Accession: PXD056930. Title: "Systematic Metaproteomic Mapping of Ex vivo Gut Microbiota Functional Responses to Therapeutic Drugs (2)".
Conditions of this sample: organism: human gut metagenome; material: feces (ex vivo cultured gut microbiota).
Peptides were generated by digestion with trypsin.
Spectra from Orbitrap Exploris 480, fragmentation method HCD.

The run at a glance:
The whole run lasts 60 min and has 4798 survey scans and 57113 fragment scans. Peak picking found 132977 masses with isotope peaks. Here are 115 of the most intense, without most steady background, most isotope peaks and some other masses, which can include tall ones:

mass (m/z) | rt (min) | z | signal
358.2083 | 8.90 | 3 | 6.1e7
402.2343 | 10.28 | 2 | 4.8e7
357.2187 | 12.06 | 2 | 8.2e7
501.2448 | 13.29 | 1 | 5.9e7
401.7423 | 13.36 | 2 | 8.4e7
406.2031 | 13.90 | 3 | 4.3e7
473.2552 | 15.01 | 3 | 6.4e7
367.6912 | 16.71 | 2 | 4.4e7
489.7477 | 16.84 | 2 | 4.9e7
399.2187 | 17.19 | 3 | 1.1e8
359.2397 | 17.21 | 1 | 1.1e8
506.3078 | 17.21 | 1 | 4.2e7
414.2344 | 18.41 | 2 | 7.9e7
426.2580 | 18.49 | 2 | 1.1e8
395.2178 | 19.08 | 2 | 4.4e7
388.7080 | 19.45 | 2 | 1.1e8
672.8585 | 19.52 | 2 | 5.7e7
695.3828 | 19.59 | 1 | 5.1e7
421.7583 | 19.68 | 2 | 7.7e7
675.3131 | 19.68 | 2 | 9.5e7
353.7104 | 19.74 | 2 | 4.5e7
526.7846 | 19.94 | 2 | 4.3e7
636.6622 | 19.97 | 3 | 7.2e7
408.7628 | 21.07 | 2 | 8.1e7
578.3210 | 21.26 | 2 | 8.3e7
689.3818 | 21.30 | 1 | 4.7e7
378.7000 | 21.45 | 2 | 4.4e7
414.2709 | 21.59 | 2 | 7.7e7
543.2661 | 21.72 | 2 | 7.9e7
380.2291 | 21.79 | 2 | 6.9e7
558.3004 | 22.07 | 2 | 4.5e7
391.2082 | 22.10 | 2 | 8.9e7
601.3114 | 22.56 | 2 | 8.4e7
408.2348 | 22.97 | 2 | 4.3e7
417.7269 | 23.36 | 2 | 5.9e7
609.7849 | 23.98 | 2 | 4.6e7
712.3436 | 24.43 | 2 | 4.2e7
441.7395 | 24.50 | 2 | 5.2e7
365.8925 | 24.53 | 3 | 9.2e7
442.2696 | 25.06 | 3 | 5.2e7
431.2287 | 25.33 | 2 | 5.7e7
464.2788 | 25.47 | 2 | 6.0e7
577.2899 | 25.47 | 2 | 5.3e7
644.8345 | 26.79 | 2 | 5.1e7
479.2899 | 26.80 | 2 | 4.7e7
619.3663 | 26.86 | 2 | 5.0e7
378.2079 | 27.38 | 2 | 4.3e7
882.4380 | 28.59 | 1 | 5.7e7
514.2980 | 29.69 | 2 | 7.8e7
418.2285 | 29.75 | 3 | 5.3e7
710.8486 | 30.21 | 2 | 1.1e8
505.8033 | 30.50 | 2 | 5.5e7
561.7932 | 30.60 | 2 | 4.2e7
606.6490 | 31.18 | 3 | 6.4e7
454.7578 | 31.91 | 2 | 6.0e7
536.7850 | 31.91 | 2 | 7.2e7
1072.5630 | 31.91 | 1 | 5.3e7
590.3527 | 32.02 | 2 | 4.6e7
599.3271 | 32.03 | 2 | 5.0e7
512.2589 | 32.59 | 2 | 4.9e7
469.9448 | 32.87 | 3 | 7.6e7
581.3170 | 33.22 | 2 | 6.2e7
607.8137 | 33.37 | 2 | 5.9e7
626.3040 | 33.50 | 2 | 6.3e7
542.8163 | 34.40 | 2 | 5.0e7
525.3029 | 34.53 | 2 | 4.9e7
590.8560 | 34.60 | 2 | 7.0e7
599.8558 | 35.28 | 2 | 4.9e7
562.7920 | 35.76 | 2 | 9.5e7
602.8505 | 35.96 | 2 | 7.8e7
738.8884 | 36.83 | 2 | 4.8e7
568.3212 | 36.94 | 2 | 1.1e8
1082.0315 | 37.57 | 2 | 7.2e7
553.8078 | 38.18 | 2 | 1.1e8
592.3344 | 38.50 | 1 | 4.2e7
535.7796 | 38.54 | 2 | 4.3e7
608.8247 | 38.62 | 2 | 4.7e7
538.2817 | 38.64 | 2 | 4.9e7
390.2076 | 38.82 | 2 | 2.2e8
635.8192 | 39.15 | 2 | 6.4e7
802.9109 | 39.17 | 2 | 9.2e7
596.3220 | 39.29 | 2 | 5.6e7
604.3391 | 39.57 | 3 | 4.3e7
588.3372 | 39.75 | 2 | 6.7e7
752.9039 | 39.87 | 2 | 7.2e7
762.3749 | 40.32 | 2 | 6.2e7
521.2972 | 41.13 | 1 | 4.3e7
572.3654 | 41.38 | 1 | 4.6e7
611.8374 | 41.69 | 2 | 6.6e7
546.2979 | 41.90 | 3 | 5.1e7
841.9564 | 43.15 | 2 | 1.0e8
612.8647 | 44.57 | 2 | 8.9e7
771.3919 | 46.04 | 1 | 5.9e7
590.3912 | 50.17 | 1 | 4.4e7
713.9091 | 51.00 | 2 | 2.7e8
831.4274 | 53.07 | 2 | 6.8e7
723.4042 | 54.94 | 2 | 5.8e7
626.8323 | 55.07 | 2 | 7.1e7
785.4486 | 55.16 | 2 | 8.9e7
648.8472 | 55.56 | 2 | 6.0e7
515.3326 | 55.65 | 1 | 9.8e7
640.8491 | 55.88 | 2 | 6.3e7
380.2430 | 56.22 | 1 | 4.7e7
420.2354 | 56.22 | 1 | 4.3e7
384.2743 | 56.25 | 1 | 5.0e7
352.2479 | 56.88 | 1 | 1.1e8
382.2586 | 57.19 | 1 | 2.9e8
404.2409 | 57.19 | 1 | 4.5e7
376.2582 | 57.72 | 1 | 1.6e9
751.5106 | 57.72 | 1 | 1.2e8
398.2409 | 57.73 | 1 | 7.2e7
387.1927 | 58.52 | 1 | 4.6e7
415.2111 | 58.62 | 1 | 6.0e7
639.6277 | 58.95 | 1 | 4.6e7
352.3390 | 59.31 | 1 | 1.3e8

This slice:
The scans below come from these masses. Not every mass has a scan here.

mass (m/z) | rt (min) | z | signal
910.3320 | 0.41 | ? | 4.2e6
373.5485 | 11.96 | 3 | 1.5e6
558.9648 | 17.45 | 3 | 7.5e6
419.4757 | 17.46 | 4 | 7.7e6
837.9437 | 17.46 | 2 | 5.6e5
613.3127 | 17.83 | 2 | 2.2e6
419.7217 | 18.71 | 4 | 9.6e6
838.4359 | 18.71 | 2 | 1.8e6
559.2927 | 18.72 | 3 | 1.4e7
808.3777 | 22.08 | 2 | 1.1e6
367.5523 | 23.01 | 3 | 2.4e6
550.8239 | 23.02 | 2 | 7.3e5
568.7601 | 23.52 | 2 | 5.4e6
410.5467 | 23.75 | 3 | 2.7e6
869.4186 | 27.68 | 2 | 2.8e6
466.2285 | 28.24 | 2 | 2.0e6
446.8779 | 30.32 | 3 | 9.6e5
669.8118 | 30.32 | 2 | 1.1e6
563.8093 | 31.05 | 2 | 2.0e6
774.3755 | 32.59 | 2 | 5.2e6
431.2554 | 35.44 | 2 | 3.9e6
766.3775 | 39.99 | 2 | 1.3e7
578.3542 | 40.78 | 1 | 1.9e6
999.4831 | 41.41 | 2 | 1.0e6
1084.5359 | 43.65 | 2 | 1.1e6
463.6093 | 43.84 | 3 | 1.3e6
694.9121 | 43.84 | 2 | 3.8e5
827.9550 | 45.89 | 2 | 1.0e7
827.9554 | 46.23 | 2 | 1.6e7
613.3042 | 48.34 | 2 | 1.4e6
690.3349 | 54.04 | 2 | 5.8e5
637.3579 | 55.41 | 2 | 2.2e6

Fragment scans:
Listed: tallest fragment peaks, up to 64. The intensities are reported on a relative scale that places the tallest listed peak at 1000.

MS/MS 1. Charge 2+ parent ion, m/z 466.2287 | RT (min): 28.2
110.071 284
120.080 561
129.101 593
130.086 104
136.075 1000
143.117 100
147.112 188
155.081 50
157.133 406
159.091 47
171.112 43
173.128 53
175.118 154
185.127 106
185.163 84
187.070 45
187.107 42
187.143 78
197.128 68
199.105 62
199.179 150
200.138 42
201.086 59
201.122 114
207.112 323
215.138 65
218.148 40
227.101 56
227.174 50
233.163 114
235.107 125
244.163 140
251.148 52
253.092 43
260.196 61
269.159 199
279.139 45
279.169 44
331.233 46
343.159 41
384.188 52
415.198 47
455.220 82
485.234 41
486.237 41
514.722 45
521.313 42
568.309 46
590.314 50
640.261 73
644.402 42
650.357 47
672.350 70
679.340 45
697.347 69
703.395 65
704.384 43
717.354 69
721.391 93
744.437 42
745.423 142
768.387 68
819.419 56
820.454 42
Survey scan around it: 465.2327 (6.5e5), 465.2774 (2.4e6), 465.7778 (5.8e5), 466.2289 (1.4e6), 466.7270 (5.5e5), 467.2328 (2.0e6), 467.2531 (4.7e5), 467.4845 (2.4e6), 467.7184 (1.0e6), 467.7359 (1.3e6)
Interpreted peaks: [(110.071, "immonium H"), (136.075, "immonium Y"), (207.112, "a(2)"), (235.107, "b(2)"), (251.148, "y(2)-H2O"), (269.159, "y(2)"), (384.188, "y(3)"), (455.220, "y(4)"), (568.309, "y(5)"), (679.340, "y(6)-H2O"), (697.347, "y(6)"), (768.387, "y(7)")]
Possible sequences:
  YAEIADHL	95%

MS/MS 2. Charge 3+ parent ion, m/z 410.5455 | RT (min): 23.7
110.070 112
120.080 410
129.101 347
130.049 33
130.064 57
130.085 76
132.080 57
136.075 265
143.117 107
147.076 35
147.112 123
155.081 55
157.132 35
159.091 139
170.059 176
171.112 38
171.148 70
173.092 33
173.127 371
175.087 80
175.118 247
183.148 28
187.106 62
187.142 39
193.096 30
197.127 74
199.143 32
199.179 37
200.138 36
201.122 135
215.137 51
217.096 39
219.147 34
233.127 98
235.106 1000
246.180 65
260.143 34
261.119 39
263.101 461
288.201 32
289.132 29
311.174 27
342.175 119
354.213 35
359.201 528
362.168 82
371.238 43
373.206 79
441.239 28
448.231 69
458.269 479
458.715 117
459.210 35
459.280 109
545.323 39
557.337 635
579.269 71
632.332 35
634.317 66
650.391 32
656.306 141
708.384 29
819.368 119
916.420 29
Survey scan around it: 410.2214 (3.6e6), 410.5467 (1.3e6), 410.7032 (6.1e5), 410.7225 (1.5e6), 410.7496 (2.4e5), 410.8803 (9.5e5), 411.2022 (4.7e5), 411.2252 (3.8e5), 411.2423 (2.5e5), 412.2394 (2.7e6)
Interpreted peaks: [(110.070, "immonium H"), (130.049, "y(1)-NH3"), (136.075, "immonium Y"), (147.076, "y(1)"), (173.127, "a(2)"), (201.122, "b(2)"), (458.715, "y(7)^2+"), (656.306, "y(5)"), (819.368, "y(6)"), (916.420, "y(7)")]
Possible sequences:
  SLLPYTDRHQ	60%

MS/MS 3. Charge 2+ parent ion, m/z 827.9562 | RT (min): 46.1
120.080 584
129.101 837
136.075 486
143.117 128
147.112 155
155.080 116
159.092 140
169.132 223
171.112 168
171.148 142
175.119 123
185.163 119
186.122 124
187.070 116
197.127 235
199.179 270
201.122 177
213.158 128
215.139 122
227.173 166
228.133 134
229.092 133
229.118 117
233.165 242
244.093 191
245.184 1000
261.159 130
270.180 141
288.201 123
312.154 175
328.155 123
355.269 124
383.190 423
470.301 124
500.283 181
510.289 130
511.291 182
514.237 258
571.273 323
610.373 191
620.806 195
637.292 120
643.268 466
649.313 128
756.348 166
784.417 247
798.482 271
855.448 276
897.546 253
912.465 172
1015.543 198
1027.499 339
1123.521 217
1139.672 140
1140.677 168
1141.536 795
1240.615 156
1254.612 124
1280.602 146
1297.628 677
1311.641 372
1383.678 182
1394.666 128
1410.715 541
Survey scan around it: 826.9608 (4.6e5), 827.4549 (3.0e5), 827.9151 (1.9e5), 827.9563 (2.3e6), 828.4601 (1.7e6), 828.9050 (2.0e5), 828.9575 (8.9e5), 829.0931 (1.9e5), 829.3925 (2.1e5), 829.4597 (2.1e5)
Interpreted peaks: [(227.173, "y(2)-H2O"), (244.093, "int(AGD)"), (245.184, "y(2)"), (270.180, "int(VGL)"), (355.269, "b(3)"), (470.301, "b(4)"), (571.273, "b(11)^2+"), (620.806, "b(12)^2+"), (649.313, "b(13)^2+"), (784.417, "b(7)"), (855.448, "b(8)"), (912.465, "b(9)"), (1027.499, "b(10)"), (1123.521, "b(11)-H2O"), (1141.536, "b(11)"), (1240.615, "b(12)"), (1280.602, "b(13)-NH3"), (1297.628, "b(13)"), (1410.715, "b(14)")]
Possible sequences:
  KLLDQGEAGDNVGLLL	99%

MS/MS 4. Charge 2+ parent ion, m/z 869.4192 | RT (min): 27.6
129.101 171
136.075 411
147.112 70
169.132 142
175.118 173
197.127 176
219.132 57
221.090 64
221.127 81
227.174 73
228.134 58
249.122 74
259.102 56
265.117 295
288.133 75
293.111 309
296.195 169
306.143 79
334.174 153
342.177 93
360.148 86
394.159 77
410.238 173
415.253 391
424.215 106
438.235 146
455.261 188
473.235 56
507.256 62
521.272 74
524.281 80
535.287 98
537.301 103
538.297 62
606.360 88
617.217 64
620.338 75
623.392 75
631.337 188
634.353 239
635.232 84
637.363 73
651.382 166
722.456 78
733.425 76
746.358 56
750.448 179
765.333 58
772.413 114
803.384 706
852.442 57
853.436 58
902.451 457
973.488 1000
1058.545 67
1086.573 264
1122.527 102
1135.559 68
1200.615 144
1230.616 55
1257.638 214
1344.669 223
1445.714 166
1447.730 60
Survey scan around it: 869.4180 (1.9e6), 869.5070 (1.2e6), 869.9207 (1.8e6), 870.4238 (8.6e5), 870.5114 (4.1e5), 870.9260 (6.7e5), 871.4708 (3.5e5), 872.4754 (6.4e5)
Interpreted peaks: [(136.075, "immonium Y"), (175.118, "y(1)"), (228.134, "int(NI)"), (259.102, "int(SGN)"), (265.117, "a(2)"), (293.111, "b(2)"), (360.148, "int(TSGN)"), (394.159, "b(3)"), (631.337, "y(5)"), (635.232, "b(6)-NH3"), (746.358, "y(6)"), (765.333, "b(7)"), (803.384, "y(7)"), (902.451, "y(8)"), (973.488, "y(9)"), (1086.573, "y(10)"), (1200.615, "y(11)"), (1257.638, "y(12)"), (1344.669, "y(13)"), (1445.714, "y(14)")]
Possible sequences:
  YETSGNIAVGDEEVVR	99%

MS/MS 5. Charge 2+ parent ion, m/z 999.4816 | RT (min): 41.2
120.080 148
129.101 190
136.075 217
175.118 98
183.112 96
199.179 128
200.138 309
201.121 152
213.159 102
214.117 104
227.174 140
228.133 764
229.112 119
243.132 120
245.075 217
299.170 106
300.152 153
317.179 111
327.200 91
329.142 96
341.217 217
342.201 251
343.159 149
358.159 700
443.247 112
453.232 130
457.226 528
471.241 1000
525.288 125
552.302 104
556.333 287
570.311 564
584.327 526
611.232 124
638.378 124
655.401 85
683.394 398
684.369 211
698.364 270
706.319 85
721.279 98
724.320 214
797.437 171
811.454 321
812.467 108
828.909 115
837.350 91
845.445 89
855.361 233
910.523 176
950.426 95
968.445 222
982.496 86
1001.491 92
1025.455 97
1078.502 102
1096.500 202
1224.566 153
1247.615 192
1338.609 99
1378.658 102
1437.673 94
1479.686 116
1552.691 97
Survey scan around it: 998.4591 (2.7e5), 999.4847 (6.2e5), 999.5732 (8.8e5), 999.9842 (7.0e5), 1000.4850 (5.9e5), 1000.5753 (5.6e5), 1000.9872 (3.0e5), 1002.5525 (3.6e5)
Interpreted peaks: [(201.121, "y(2)-H2O"), (611.232, "b(6)"), (706.319, "b(7)-H2O"), (724.320, "b(7)"), (837.350, "b(8)-H2O"), (855.361, "b(8)"), (950.426, "b(9)-H2O"), (968.445, "b(9)"), (1025.455, "b(10)"), (1078.502, "b(11)-H2O"), (1096.500, "b(11)"), (1224.566, "b(12)"), (1338.609, "b(13)"), (1437.673, "b(14)"), (1552.691, "b(15)")]
Possible sequences:
  EAEGSHIMLGAQNVDLNLS	99%

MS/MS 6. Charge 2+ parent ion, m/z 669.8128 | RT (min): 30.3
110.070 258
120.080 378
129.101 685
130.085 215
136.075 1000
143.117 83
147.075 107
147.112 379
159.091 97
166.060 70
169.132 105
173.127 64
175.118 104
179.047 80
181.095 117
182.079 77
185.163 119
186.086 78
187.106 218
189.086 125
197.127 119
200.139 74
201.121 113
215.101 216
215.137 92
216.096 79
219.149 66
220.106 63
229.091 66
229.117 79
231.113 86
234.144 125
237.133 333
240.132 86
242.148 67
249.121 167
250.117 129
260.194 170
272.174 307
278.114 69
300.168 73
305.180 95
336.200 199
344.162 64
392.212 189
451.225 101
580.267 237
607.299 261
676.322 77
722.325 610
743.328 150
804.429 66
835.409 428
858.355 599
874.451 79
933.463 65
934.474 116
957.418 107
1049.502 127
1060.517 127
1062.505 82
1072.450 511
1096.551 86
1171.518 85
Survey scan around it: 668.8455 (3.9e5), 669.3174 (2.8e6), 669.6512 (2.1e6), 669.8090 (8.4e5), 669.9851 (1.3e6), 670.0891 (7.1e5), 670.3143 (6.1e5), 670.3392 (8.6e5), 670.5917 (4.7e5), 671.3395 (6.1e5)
Interpreted peaks: [(120.080, "immonium F"), (129.101, "y(1)-H2O"), (130.085, "y(1)-NH3"), (147.112, "y(1)"), (159.091, "immonium W"), (249.121, "a(2)"), (260.194, "y(2)"), (676.322, "y(5)"), (804.429, "y(6)"), (933.463, "y(7)"), (1062.505, "y(8)")]
Possible sequences:
  EFEEKWDDLK	90%
Probable co-eluting peptide: VHVDEYDVDVIDSQSASK, charge 3, m/z 669.32; its peaks: y(2) 234.144, b(2) 237.133, y(3) 305.180, b(3) 336.200, y(4) 392.212, b(4) 451.225, b(5) 580.267, y(6) 607.299, y(7) 722.325, b(6) 743.328, y(8) 835.409, b(7) 858.355, y(9) 934.474, b(8) 957.418, y(10) 1049.502, b(9) 1072.450, b(10) 1171.518

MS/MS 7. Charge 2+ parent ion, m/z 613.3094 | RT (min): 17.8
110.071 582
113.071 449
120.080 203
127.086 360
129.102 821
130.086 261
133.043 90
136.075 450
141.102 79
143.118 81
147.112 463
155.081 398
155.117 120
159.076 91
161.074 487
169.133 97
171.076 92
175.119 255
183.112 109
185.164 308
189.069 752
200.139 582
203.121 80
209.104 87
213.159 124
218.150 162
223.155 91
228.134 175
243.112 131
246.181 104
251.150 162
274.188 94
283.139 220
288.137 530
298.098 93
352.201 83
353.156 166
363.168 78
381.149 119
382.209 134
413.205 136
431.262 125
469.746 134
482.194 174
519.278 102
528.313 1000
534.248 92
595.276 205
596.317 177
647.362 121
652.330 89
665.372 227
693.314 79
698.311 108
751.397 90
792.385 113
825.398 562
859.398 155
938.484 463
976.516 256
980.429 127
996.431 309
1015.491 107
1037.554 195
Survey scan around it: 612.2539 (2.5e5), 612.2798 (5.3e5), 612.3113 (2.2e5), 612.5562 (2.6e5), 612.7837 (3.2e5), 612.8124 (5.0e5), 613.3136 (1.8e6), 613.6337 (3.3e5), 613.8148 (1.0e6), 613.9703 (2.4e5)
Interpreted peaks: [(110.071, "immonium H"), (127.086, "int(PG-CO)"), (129.102, "y(1)-H2O"), (130.086, "y(1)-NH3"), (133.043, "immonium C(cam)"), (147.112, "y(1)"), (155.081, "int(PG)"), (161.074, "a(2)"), (185.164, "int(VI-CO)"), (189.069, "b(2)"), (200.139, "int(QV-CO)"), (213.159, "int(VI)"), (228.134, "int(QV)"), (246.181, "y(2)"), (283.139, "int(PGQ)"), (288.137, "b(3)"), (298.098, "int(C(cam)H)"), (382.209, "int(PGQV)"), (413.205, "y(7)^2+"), (431.262, "y(4)"), (469.746, "y(8)^2+"), (519.278, "y(9)^2+"), (528.313, "y(5)"), (665.372, "y(6)"), (698.311, "b(6)"), (825.398, "y(7)"), (938.484, "y(8)"), (1037.554, "y(9)")]
Possible sequences:
  GMVIC(cam)HPGQVK	99%

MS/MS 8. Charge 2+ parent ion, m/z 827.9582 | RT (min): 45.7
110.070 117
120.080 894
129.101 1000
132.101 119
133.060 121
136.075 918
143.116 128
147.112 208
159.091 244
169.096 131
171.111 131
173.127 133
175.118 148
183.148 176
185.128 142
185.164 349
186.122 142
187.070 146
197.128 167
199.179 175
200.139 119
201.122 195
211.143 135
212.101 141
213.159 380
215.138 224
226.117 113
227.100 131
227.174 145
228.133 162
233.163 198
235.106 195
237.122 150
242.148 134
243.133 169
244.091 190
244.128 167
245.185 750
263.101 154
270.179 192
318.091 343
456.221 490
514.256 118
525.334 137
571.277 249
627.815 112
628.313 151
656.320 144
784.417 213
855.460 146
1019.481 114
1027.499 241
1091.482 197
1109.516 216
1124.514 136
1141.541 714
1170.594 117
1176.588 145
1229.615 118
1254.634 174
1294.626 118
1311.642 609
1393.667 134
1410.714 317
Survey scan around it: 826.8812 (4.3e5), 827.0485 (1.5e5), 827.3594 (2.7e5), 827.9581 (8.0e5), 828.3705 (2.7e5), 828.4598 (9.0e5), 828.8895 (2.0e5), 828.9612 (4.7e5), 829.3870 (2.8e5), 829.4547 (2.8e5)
The same precursor as scan 3 and at about the same time. Recurring here: that scan's b(7), b(8), b(10), b(11), b(11)^2+, b(14) and y(2).
Interpreted peaks: [(132.101, "y(1)"), (227.174, "y(2)-H2O"), (245.185, "y(2)"), (514.256, "b(10)^2+"), (571.277, "b(11)^2+"), (784.417, "b(7)"), (855.460, "b(8)"), (1027.499, "b(10)"), (1124.514, "b(11)-NH3"), (1141.541, "b(11)"), (1410.714, "b(14)")]
Possible sequences:
  KLLDQGEAGDNVGLLL	85%

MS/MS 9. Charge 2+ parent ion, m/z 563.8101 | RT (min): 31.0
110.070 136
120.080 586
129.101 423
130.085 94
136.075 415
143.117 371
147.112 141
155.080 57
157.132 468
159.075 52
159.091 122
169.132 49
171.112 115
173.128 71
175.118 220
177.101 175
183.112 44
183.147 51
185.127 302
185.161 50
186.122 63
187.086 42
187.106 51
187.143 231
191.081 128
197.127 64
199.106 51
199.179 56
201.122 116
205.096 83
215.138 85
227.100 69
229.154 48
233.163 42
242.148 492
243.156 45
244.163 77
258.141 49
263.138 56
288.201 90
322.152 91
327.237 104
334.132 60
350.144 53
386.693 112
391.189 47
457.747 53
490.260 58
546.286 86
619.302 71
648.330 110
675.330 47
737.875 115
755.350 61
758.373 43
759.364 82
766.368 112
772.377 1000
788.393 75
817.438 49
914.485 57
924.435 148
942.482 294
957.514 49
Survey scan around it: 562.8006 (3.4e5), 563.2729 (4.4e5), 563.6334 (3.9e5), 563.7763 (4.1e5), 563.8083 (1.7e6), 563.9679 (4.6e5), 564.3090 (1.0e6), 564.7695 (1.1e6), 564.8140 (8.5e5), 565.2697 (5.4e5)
Interpreted peaks: [(157.132, "a(2)"), (175.118, "y(1)"), (185.127, "b(2)"), (242.148, "b(3)"), (288.201, "y(2)"), (386.693, "y(6)^2+"), (546.286, "y(4)"), (675.330, "y(5)"), (755.350, "y(6)-NH3"), (772.377, "y(6)"), (942.482, "y(8)")]
Possible sequences:
  AIGIPEEELR	99%

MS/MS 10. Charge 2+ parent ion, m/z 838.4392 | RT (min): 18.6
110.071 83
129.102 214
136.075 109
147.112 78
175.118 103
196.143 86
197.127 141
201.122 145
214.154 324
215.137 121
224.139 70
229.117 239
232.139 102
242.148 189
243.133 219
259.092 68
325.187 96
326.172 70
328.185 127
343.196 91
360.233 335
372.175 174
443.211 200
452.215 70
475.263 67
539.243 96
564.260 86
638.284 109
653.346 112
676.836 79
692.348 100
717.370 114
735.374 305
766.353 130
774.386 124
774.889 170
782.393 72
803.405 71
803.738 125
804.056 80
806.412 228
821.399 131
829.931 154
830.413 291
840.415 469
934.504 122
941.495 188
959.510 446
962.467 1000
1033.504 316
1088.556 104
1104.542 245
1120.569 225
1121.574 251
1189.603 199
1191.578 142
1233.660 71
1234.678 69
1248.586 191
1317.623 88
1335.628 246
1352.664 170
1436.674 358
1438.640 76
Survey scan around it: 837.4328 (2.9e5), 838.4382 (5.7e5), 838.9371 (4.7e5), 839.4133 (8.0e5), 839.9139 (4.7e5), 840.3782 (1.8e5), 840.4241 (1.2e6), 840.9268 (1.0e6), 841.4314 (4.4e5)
Interpreted peaks: [(129.102, "y(1)-H2O"), (136.075, "immonium Y"), (147.112, "y(1)"), (215.137, "a(2)"), (242.148, "int(ALG)"), (243.133, "b(2)"), (360.233, "y(3)"), (372.175, "b(3)"), (443.211, "b(4)"), (475.263, "y(4)"), (717.370, "y(13)^2+"), (735.374, "y(6)"), (806.412, "y(7)"), (934.504, "y(8)"), (941.495, "b(9)"), (1120.569, "y(10)"), (1121.574, "y(10) 13C"), (1233.660, "y(11)")]
Possible sequences:
  IEEALGEKAPYN(deam)GRK	98%

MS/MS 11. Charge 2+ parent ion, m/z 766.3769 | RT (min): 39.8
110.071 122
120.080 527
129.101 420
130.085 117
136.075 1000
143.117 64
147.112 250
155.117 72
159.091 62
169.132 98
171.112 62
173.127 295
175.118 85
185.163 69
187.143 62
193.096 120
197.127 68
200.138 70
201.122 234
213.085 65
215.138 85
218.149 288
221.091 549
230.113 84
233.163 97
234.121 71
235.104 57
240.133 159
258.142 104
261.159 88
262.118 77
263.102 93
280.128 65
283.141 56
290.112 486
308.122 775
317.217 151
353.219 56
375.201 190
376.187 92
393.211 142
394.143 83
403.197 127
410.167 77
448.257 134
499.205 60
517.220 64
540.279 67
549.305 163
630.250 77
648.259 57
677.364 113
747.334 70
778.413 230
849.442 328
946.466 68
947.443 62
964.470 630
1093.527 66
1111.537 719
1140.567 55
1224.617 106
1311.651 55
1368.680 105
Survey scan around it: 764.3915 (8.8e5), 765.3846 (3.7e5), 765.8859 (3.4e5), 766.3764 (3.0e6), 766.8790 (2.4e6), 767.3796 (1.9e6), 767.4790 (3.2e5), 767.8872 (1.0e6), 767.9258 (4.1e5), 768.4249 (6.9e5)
Interpreted peaks: [(120.080, "immonium F"), (129.101, "y(1)-H2O"), (130.085, "y(1)-NH3"), (136.075, "immonium Y"), (143.117, "int(VA-CO)"), (147.112, "y(1)"), (171.112, "int(VA)"), (193.096, "a(2)"), (200.138, "y(2)-H2O"), (201.122, "y(2)-NH3"), (218.149, "y(2)"), (221.091, "b(2)"), (230.113, "int(TQ)"), (233.163, "int(LF-CO)"), (235.104, "int(FD-CO)"), (240.133, "int(GSL-H2O)"), (258.142, "int(GSL)"), (261.159, "int(LF)"), (263.102, "int(FD)"), (280.128, "a(3)"), (290.112, "b(3)-H2O"), (308.122, "b(3)"), (317.217, "y(3)"), (376.187, "int(LFD)"), (403.197, "b(4)-H2O"), (448.257, "y(4)"), (549.305, "y(5)"), (677.364, "y(6)"), (778.413, "y(7)"), (849.442, "y(8)"), (946.466, "y(9)-H2O"), (947.443, "y(9)-NH3"), (964.470, "y(9)"), (1093.527, "y(10)-H2O"), (1111.537, "y(10)"), (1224.617, "y(11)"), (1311.651, "y(12)"), (1368.680, "y(13)")]
Possible sequences:
  YGSLFDATQTMVAK	99%

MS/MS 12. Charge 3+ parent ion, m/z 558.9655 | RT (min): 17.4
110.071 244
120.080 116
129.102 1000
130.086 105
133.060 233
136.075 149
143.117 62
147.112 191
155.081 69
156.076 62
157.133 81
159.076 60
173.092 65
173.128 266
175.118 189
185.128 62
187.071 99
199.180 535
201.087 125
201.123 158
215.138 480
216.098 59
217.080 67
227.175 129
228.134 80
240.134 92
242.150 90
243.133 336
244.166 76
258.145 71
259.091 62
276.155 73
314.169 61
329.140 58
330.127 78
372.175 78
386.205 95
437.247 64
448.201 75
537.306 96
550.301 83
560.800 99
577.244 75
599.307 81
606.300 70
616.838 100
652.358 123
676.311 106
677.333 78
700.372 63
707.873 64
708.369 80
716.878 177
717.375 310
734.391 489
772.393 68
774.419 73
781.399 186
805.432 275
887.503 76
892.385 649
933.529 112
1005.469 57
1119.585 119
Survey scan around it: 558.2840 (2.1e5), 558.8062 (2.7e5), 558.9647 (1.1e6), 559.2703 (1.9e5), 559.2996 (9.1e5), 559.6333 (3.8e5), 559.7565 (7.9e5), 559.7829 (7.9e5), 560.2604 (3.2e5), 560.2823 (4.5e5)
Relative to scan 10, the neutral mass is about 0.99 Da lighter. The peaks in common include scan 10's b(2), b(3) and y(1). Shifted by that mass, divided by the ion's charge: scan 10's y(6) to 734.391, y(7) to 805.432, y(8) to 933.529, y(10) to 1119.585, y(13)^2+ to 716.878.
Interpreted peaks: [(129.102, "y(1)-H2O"), (130.086, "y(1)-NH3"), (136.075, "immonium Y"), (147.112, "y(1)"), (215.138, "a(2)"), (242.150, "int(ALG)"), (243.133, "b(2)"), (314.169, "int(EAL)"), (330.127, "int(EEA)"), (372.175, "b(3)"), (616.838, "y(11)^2+"), (652.358, "y(12)^2+"), (707.873, "y(13)-H2O^2+"), (708.369, "y(13)-NH3^2+"), (716.878, "y(13)^2+"), (734.391, "y(6)"), (772.393, "y(14)-H2O^2+"), (781.399, "y(14)^2+"), (805.432, "y(7)"), (933.529, "y(8)"), (1119.585, "y(10)")]
Possible sequences:
  IEEALGEKAPYNGRK	99%

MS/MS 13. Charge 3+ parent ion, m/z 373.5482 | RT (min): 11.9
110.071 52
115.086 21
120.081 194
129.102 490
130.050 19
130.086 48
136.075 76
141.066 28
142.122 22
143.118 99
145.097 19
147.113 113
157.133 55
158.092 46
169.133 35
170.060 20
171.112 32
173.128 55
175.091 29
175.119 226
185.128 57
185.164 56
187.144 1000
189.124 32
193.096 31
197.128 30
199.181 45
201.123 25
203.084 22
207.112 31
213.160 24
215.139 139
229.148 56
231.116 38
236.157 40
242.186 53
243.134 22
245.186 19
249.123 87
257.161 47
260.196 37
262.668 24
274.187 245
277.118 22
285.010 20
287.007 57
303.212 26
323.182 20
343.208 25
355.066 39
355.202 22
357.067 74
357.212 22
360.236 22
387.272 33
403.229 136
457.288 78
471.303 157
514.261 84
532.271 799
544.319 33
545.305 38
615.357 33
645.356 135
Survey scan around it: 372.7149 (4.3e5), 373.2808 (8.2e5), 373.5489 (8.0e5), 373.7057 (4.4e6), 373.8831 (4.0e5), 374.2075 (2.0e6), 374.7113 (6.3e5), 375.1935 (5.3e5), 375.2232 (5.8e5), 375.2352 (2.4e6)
Interpreted peaks: no assignments
Possible sequences: no reliable match

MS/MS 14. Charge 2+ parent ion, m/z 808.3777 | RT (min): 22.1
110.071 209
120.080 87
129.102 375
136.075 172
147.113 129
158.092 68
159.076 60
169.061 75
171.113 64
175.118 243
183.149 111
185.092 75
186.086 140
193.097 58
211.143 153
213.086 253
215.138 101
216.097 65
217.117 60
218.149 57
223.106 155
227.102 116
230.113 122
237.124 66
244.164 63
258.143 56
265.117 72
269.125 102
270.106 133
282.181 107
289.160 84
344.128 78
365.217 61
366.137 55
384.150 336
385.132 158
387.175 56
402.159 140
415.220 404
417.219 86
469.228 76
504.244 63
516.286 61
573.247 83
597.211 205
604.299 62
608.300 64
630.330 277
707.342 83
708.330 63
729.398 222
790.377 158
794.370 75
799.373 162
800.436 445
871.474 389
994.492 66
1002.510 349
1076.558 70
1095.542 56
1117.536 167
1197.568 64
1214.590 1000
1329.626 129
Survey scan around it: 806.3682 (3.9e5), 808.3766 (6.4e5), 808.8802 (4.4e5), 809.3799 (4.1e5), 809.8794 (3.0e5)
Interpreted peaks: [(158.092, "a(2)"), (159.076, "int(GT)"), (169.061, "b(2)-NH3"), (171.113, "int(AV)"), (175.118, "y(1)"), (185.092, "int(DP-CO)"), (186.086, "b(2)"), (213.086, "int(DP)"), (269.125, "b(3)-H2O"), (270.106, "b(3)-NH3"), (289.160, "y(2)"), (344.128, "int(PDM)"), (384.150, "b(4)-H2O"), (385.132, "b(4)-NH3"), (402.159, "b(4)"), (417.219, "y(3)"), (516.286, "y(4)"), (597.211, "b(6)-NH3"), (630.330, "y(5)"), (729.398, "y(6)"), (799.373, "p-H2O^2+"), (800.436, "y(7)"), (871.474, "y(8)"), (1002.510, "y(9)"), (1117.536, "y(10)"), (1197.568, "y(11)-NH3"), (1214.590, "y(11)"), (1329.626, "y(12)")]
Possible sequences:
  QGTDPDMAAVNVQNR	99%

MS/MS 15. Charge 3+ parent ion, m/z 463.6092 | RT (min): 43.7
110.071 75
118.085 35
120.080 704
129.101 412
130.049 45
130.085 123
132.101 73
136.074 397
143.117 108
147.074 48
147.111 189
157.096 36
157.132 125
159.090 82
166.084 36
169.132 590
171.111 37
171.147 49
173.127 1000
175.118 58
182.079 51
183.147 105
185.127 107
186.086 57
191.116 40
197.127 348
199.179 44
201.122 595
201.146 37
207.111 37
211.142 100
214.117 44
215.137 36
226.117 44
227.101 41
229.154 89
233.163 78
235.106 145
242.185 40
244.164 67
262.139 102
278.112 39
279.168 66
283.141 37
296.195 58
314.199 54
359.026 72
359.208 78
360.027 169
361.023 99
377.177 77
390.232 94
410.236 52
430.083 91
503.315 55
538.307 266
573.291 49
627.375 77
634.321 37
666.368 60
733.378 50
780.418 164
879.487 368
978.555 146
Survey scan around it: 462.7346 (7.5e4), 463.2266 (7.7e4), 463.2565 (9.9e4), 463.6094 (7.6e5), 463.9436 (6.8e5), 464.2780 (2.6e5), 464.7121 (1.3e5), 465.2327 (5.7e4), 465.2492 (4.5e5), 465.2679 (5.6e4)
Interpreted peaks: [(129.101, "y(1)-H2O"), (130.085, "y(1)-NH3"), (136.074, "immonium Y"), (147.111, "y(1)"), (169.132, "int(PV-CO)"), (173.127, "a(2)"), (183.147, "int(LP-CO)"), (197.127, "int(PV)"), (201.122, "b(2)"), (211.142, "int(LP)"), (214.117, "int(VN)"), (242.185, "int(LK)"), (262.139, "y(2)"), (278.112, "int(NY)"), (296.195, "b(3)-H2O"), (359.208, "y(9)^3+"), (377.177, "int(VNY)"), (390.232, "y(3)"), (410.236, "int(PVVN)"), (503.315, "y(4)"), (538.307, "y(9)^2+"), (780.418, "y(6)"), (879.487, "y(7)"), (978.555, "y(8)")]
Possible sequences:
  SLLPVVNYLKDK	99%

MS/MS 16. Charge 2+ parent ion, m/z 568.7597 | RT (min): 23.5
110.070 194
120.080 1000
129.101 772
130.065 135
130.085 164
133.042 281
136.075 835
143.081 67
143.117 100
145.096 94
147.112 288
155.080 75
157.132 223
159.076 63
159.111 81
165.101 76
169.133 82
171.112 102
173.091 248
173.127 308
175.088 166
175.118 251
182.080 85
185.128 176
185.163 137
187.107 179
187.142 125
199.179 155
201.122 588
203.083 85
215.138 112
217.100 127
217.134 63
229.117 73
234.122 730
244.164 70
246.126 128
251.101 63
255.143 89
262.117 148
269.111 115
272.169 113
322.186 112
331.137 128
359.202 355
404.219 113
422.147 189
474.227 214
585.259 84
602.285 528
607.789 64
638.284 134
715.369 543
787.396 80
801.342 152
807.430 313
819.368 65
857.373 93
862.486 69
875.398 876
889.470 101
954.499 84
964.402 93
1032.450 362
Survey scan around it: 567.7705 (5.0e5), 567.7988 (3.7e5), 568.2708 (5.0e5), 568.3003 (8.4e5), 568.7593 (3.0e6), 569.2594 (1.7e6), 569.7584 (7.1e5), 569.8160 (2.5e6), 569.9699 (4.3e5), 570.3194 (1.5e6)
Interpreted peaks: [(120.080, "immonium F"), (133.042, "immonium C(cam)"), (175.118, "y(1)"), (234.122, "a(2)"), (255.143, "y(2)-NH3"), (262.117, "b(2)"), (272.169, "y(2)"), (359.202, "y(3)"), (422.147, "b(3)"), (474.227, "y(4)"), (585.259, "y(5)-NH3"), (602.285, "y(5)"), (715.369, "y(6)"), (875.398, "y(7)")]
Possible sequences:
  NFC(cam)IQDSPR	99%

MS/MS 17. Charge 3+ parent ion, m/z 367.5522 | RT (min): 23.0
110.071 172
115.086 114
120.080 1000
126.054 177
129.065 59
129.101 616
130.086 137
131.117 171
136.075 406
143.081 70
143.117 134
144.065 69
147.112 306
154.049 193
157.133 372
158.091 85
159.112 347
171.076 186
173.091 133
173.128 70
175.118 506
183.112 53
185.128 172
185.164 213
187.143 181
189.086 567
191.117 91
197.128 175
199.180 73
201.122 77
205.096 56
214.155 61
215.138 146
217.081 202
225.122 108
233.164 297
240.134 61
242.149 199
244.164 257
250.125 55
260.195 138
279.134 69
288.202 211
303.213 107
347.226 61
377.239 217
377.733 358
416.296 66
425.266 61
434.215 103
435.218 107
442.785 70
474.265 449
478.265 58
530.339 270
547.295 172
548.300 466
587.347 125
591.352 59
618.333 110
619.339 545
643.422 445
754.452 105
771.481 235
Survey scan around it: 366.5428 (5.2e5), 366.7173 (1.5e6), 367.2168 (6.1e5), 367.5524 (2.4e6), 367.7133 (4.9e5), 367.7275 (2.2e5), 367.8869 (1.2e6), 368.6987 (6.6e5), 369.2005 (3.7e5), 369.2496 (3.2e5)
Interpreted peaks: [(158.091, "y(1)-NH3"), (175.118, "y(1)"), (189.086, "a(2)"), (217.081, "b(2)"), (303.213, "y(2)"), (377.733, "y(6)-NH3^2+"), (416.296, "y(3)"), (442.785, "y(7)^2+"), (530.339, "y(4)"), (643.422, "y(5)"), (754.452, "y(6)-NH3"), (771.481, "y(6)")]
Possible sequences:
  SEIQLNIKR	99%

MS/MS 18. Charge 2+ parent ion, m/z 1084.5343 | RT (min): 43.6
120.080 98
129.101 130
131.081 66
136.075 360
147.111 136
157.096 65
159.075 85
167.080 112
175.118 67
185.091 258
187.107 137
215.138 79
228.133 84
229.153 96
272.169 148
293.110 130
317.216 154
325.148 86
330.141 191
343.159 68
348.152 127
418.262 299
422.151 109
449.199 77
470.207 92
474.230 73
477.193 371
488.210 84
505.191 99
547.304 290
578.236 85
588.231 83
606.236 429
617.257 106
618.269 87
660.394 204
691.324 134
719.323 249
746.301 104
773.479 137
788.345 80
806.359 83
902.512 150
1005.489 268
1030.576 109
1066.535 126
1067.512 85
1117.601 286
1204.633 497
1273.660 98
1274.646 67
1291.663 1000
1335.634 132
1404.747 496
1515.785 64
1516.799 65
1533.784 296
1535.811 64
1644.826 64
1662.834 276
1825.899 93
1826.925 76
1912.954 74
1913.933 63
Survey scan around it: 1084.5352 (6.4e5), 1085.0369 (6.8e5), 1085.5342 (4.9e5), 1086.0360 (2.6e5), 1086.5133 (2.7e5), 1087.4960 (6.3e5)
Interpreted peaks: no assignments
Possible sequences: unidentified

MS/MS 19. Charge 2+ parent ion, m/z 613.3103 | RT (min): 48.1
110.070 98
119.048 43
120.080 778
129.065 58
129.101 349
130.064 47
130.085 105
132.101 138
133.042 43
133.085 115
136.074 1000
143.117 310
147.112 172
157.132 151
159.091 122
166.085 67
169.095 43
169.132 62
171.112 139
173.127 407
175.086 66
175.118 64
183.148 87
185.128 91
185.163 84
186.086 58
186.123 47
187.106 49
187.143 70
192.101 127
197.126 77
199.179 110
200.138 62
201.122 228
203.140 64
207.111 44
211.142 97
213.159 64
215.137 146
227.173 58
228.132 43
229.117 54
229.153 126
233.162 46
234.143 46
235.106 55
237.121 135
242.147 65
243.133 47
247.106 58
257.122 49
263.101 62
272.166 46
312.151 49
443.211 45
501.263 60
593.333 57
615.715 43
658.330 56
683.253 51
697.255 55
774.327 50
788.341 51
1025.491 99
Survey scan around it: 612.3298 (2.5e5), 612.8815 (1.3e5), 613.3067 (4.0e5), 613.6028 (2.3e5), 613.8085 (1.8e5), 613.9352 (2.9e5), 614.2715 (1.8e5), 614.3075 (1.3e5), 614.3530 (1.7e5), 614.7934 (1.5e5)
Interpreted peaks: no assignments
Possible sequences: unknown

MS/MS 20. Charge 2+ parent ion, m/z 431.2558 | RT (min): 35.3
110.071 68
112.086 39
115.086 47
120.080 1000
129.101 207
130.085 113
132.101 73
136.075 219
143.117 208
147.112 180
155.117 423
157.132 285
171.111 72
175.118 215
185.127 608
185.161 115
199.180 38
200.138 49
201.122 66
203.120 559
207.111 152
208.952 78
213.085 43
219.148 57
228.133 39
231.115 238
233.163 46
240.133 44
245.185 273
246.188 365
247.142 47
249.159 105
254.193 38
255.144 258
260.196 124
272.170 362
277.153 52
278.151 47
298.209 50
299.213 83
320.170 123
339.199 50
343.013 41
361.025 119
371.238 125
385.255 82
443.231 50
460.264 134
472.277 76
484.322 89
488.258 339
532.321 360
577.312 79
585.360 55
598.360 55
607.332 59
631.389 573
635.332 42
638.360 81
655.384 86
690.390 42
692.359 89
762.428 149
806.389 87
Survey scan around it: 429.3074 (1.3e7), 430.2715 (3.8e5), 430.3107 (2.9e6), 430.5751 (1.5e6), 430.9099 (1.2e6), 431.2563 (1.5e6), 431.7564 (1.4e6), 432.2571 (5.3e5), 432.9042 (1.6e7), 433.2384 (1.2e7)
Interpreted peaks: [(112.086, "immonium R-NH3"), (120.080, "immonium F"), (175.118, "y(1)"), (203.120, "a(2)"), (231.115, "b(2)"), (255.144, "y(2)-NH3"), (272.170, "y(2)"), (385.255, "y(3)"), (532.321, "y(4)"), (631.389, "y(5)"), (762.428, "y(6)")]
Possible sequences:
  VMVFIPR	95%
Probable co-eluting peptide: RYPAFGNLVPR, charge 3, m/z 430.58; its peaks: b(2) 320.170, y(3) 371.238, y(4) 484.322, b(4) 488.258, y(5) 598.360, y(6) 655.384, b(7) 806.389

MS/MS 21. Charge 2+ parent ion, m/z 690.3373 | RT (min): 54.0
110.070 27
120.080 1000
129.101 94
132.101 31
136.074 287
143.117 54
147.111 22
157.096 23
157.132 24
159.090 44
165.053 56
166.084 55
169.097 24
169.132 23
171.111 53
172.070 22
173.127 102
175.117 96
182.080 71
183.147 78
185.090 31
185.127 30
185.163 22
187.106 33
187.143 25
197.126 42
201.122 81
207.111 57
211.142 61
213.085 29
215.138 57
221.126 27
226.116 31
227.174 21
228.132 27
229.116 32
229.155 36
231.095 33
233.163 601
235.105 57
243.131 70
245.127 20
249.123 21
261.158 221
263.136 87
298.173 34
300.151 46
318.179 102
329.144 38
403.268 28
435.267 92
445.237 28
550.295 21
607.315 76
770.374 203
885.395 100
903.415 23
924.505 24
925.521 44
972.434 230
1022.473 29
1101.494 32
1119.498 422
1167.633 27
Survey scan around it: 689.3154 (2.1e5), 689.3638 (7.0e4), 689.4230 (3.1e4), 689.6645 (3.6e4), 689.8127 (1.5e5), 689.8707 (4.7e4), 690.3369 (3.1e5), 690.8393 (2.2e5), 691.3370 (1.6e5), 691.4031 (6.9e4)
Interpreted peaks: [(120.080, "immonium F"), (136.074, "immonium Y"), (175.117, "y(1)"), (207.111, "int(FS-CO)"), (233.163, "a(2)"), (235.105, "int(FS)"), (261.158, "b(2)"), (435.267, "y(3)"), (550.295, "y(4)"), (607.315, "y(5)"), (770.374, "y(6)"), (885.395, "y(7)"), (972.434, "y(8)"), (1101.494, "y(9)-H2O"), (1119.498, "y(9)")]
Possible sequences:
  FIFSDYGDFLR	99%

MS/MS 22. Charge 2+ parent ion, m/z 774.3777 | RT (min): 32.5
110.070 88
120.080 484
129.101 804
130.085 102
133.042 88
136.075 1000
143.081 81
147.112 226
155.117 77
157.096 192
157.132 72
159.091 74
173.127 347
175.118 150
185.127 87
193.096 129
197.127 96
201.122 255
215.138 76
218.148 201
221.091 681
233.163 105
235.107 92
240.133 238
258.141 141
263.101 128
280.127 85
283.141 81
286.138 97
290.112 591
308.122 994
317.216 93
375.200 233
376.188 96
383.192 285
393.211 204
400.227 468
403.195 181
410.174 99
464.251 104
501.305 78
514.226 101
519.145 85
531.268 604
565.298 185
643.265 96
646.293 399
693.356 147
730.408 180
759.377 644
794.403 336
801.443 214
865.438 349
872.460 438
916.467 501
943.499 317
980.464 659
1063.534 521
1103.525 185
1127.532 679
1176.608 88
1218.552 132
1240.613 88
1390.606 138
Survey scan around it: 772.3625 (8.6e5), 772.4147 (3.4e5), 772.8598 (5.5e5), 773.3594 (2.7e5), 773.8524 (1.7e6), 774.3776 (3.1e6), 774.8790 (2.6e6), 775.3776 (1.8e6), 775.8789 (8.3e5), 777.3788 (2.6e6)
Relative to scan 11, this peptide measures about 16.00 Da heavier. Recurring here: that scan's b(2), b(3), y(1), y(2) and y(3). Moved by the same mass: that scan's y(4) to 464.251, y(5) to 565.298, y(6) to 693.356, y(7) to 794.403, y(8) to 865.438.
Interpreted peaks: [(120.080, "immonium F"), (129.101, "y(1)-H2O"), (130.085, "y(1)-NH3"), (136.075, "immonium Y"), (147.112, "y(1)"), (193.096, "a(2)"), (201.122, "y(2)-NH3"), (218.148, "y(2)"), (221.091, "b(2)"), (235.107, "int(FD-CO)"), (240.133, "int(GSL-H2O)"), (258.141, "int(GSL)"), (263.101, "int(FD)"), (280.127, "a(3)"), (290.112, "b(3)-H2O"), (308.122, "b(3)"), (317.216, "y(3)"), (403.195, "b(4)-H2O"), (464.251, "y(4)"), (565.298, "y(5)"), (693.356, "y(6)"), (730.408, "y(7)-CH4SO"), (794.403, "y(7)"), (801.443, "y(8)-CH4SO"), (865.438, "y(8)"), (916.467, "y(9)-CH4SO"), (980.464, "y(9)"), (1063.534, "y(10)-CH4SO"), (1127.532, "y(10)"), (1240.613, "y(11)")]
Possible sequences:
  YGSLFDATQTM(ox)VAK	99%

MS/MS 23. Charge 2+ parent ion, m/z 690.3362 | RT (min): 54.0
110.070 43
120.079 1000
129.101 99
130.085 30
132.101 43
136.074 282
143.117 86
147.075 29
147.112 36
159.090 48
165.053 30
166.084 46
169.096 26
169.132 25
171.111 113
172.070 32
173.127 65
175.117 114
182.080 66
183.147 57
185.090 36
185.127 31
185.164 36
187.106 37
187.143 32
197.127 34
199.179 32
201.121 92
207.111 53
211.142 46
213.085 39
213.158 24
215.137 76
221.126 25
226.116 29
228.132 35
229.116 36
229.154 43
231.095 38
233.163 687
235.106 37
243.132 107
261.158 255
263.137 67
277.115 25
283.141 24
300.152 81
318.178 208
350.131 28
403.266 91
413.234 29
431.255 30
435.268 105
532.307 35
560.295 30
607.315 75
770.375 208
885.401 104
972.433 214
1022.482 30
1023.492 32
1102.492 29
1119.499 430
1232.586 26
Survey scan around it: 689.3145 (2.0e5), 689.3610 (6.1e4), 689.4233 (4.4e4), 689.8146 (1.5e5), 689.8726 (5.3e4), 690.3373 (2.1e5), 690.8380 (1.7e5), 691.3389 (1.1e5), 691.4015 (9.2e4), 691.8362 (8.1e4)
Same precursor as scan 21 and at about the same time. Shared peaks include that scan's b(2), y(1), y(3), y(5), y(6), y(7), y(8) and y(9).
Interpreted peaks: [(120.079, "immonium F"), (136.074, "immonium Y"), (175.117, "y(1)"), (207.111, "int(FS-CO)"), (233.163, "a(2)"), (235.106, "int(FS)"), (261.158, "b(2)"), (350.131, "int(FSD)"), (435.268, "y(3)"), (607.315, "y(5)"), (770.375, "y(6)"), (885.401, "y(7)"), (972.433, "y(8)"), (1119.499, "y(9)"), (1232.586, "y(10)")]
Possible sequences:
  FIFSDYGDFLR	99%

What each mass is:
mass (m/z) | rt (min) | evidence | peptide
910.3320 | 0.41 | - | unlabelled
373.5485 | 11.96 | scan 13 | unlabelled
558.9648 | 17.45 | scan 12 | IEEALGEKAPYNGRK
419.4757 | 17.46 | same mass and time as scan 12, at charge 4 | IEEALGEKAPYNGRK
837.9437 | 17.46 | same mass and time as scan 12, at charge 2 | IEEALGEKAPYNGRK
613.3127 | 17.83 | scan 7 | GMVIC(cam)HPGQVK
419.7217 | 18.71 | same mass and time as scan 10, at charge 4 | IEEALGEKAPYN(deam)GRK
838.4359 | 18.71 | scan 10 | IEEALGEKAPYN(deam)GRK
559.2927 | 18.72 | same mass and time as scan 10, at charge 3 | IEEALGEKAPYN(deam)GRK
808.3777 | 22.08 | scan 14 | QGTDPDMAAVNVQNR
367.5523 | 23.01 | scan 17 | SEIQLNIKR
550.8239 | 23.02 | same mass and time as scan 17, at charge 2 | SEIQLNIKR
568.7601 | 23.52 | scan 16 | NFC(cam)IQDSPR
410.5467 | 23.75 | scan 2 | SLLPYTDRHQ (uncertain)
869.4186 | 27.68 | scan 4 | YETSGNIAVGDEEVVR
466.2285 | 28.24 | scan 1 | YAEIADHL
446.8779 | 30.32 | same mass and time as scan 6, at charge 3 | EFEEKWDDLK
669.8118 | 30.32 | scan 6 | EFEEKWDDLK
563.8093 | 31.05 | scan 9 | AIGIPEEELR
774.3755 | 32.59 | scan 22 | YGSLFDATQTM(ox)VAK
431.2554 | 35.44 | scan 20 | VMVFIPR
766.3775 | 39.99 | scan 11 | YGSLFDATQTMVAK
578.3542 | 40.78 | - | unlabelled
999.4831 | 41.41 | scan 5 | EAEGSHIMLGAQNVDLNLS
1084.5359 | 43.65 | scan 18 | unlabelled
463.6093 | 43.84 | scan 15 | SLLPVVNYLKDK
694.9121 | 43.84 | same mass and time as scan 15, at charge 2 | SLLPVVNYLKDK
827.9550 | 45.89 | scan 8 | KLLDQGEAGDNVGLLL
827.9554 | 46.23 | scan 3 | KLLDQGEAGDNVGLLL
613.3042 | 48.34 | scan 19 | unlabelled
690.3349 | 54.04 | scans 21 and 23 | FIFSDYGDFLR
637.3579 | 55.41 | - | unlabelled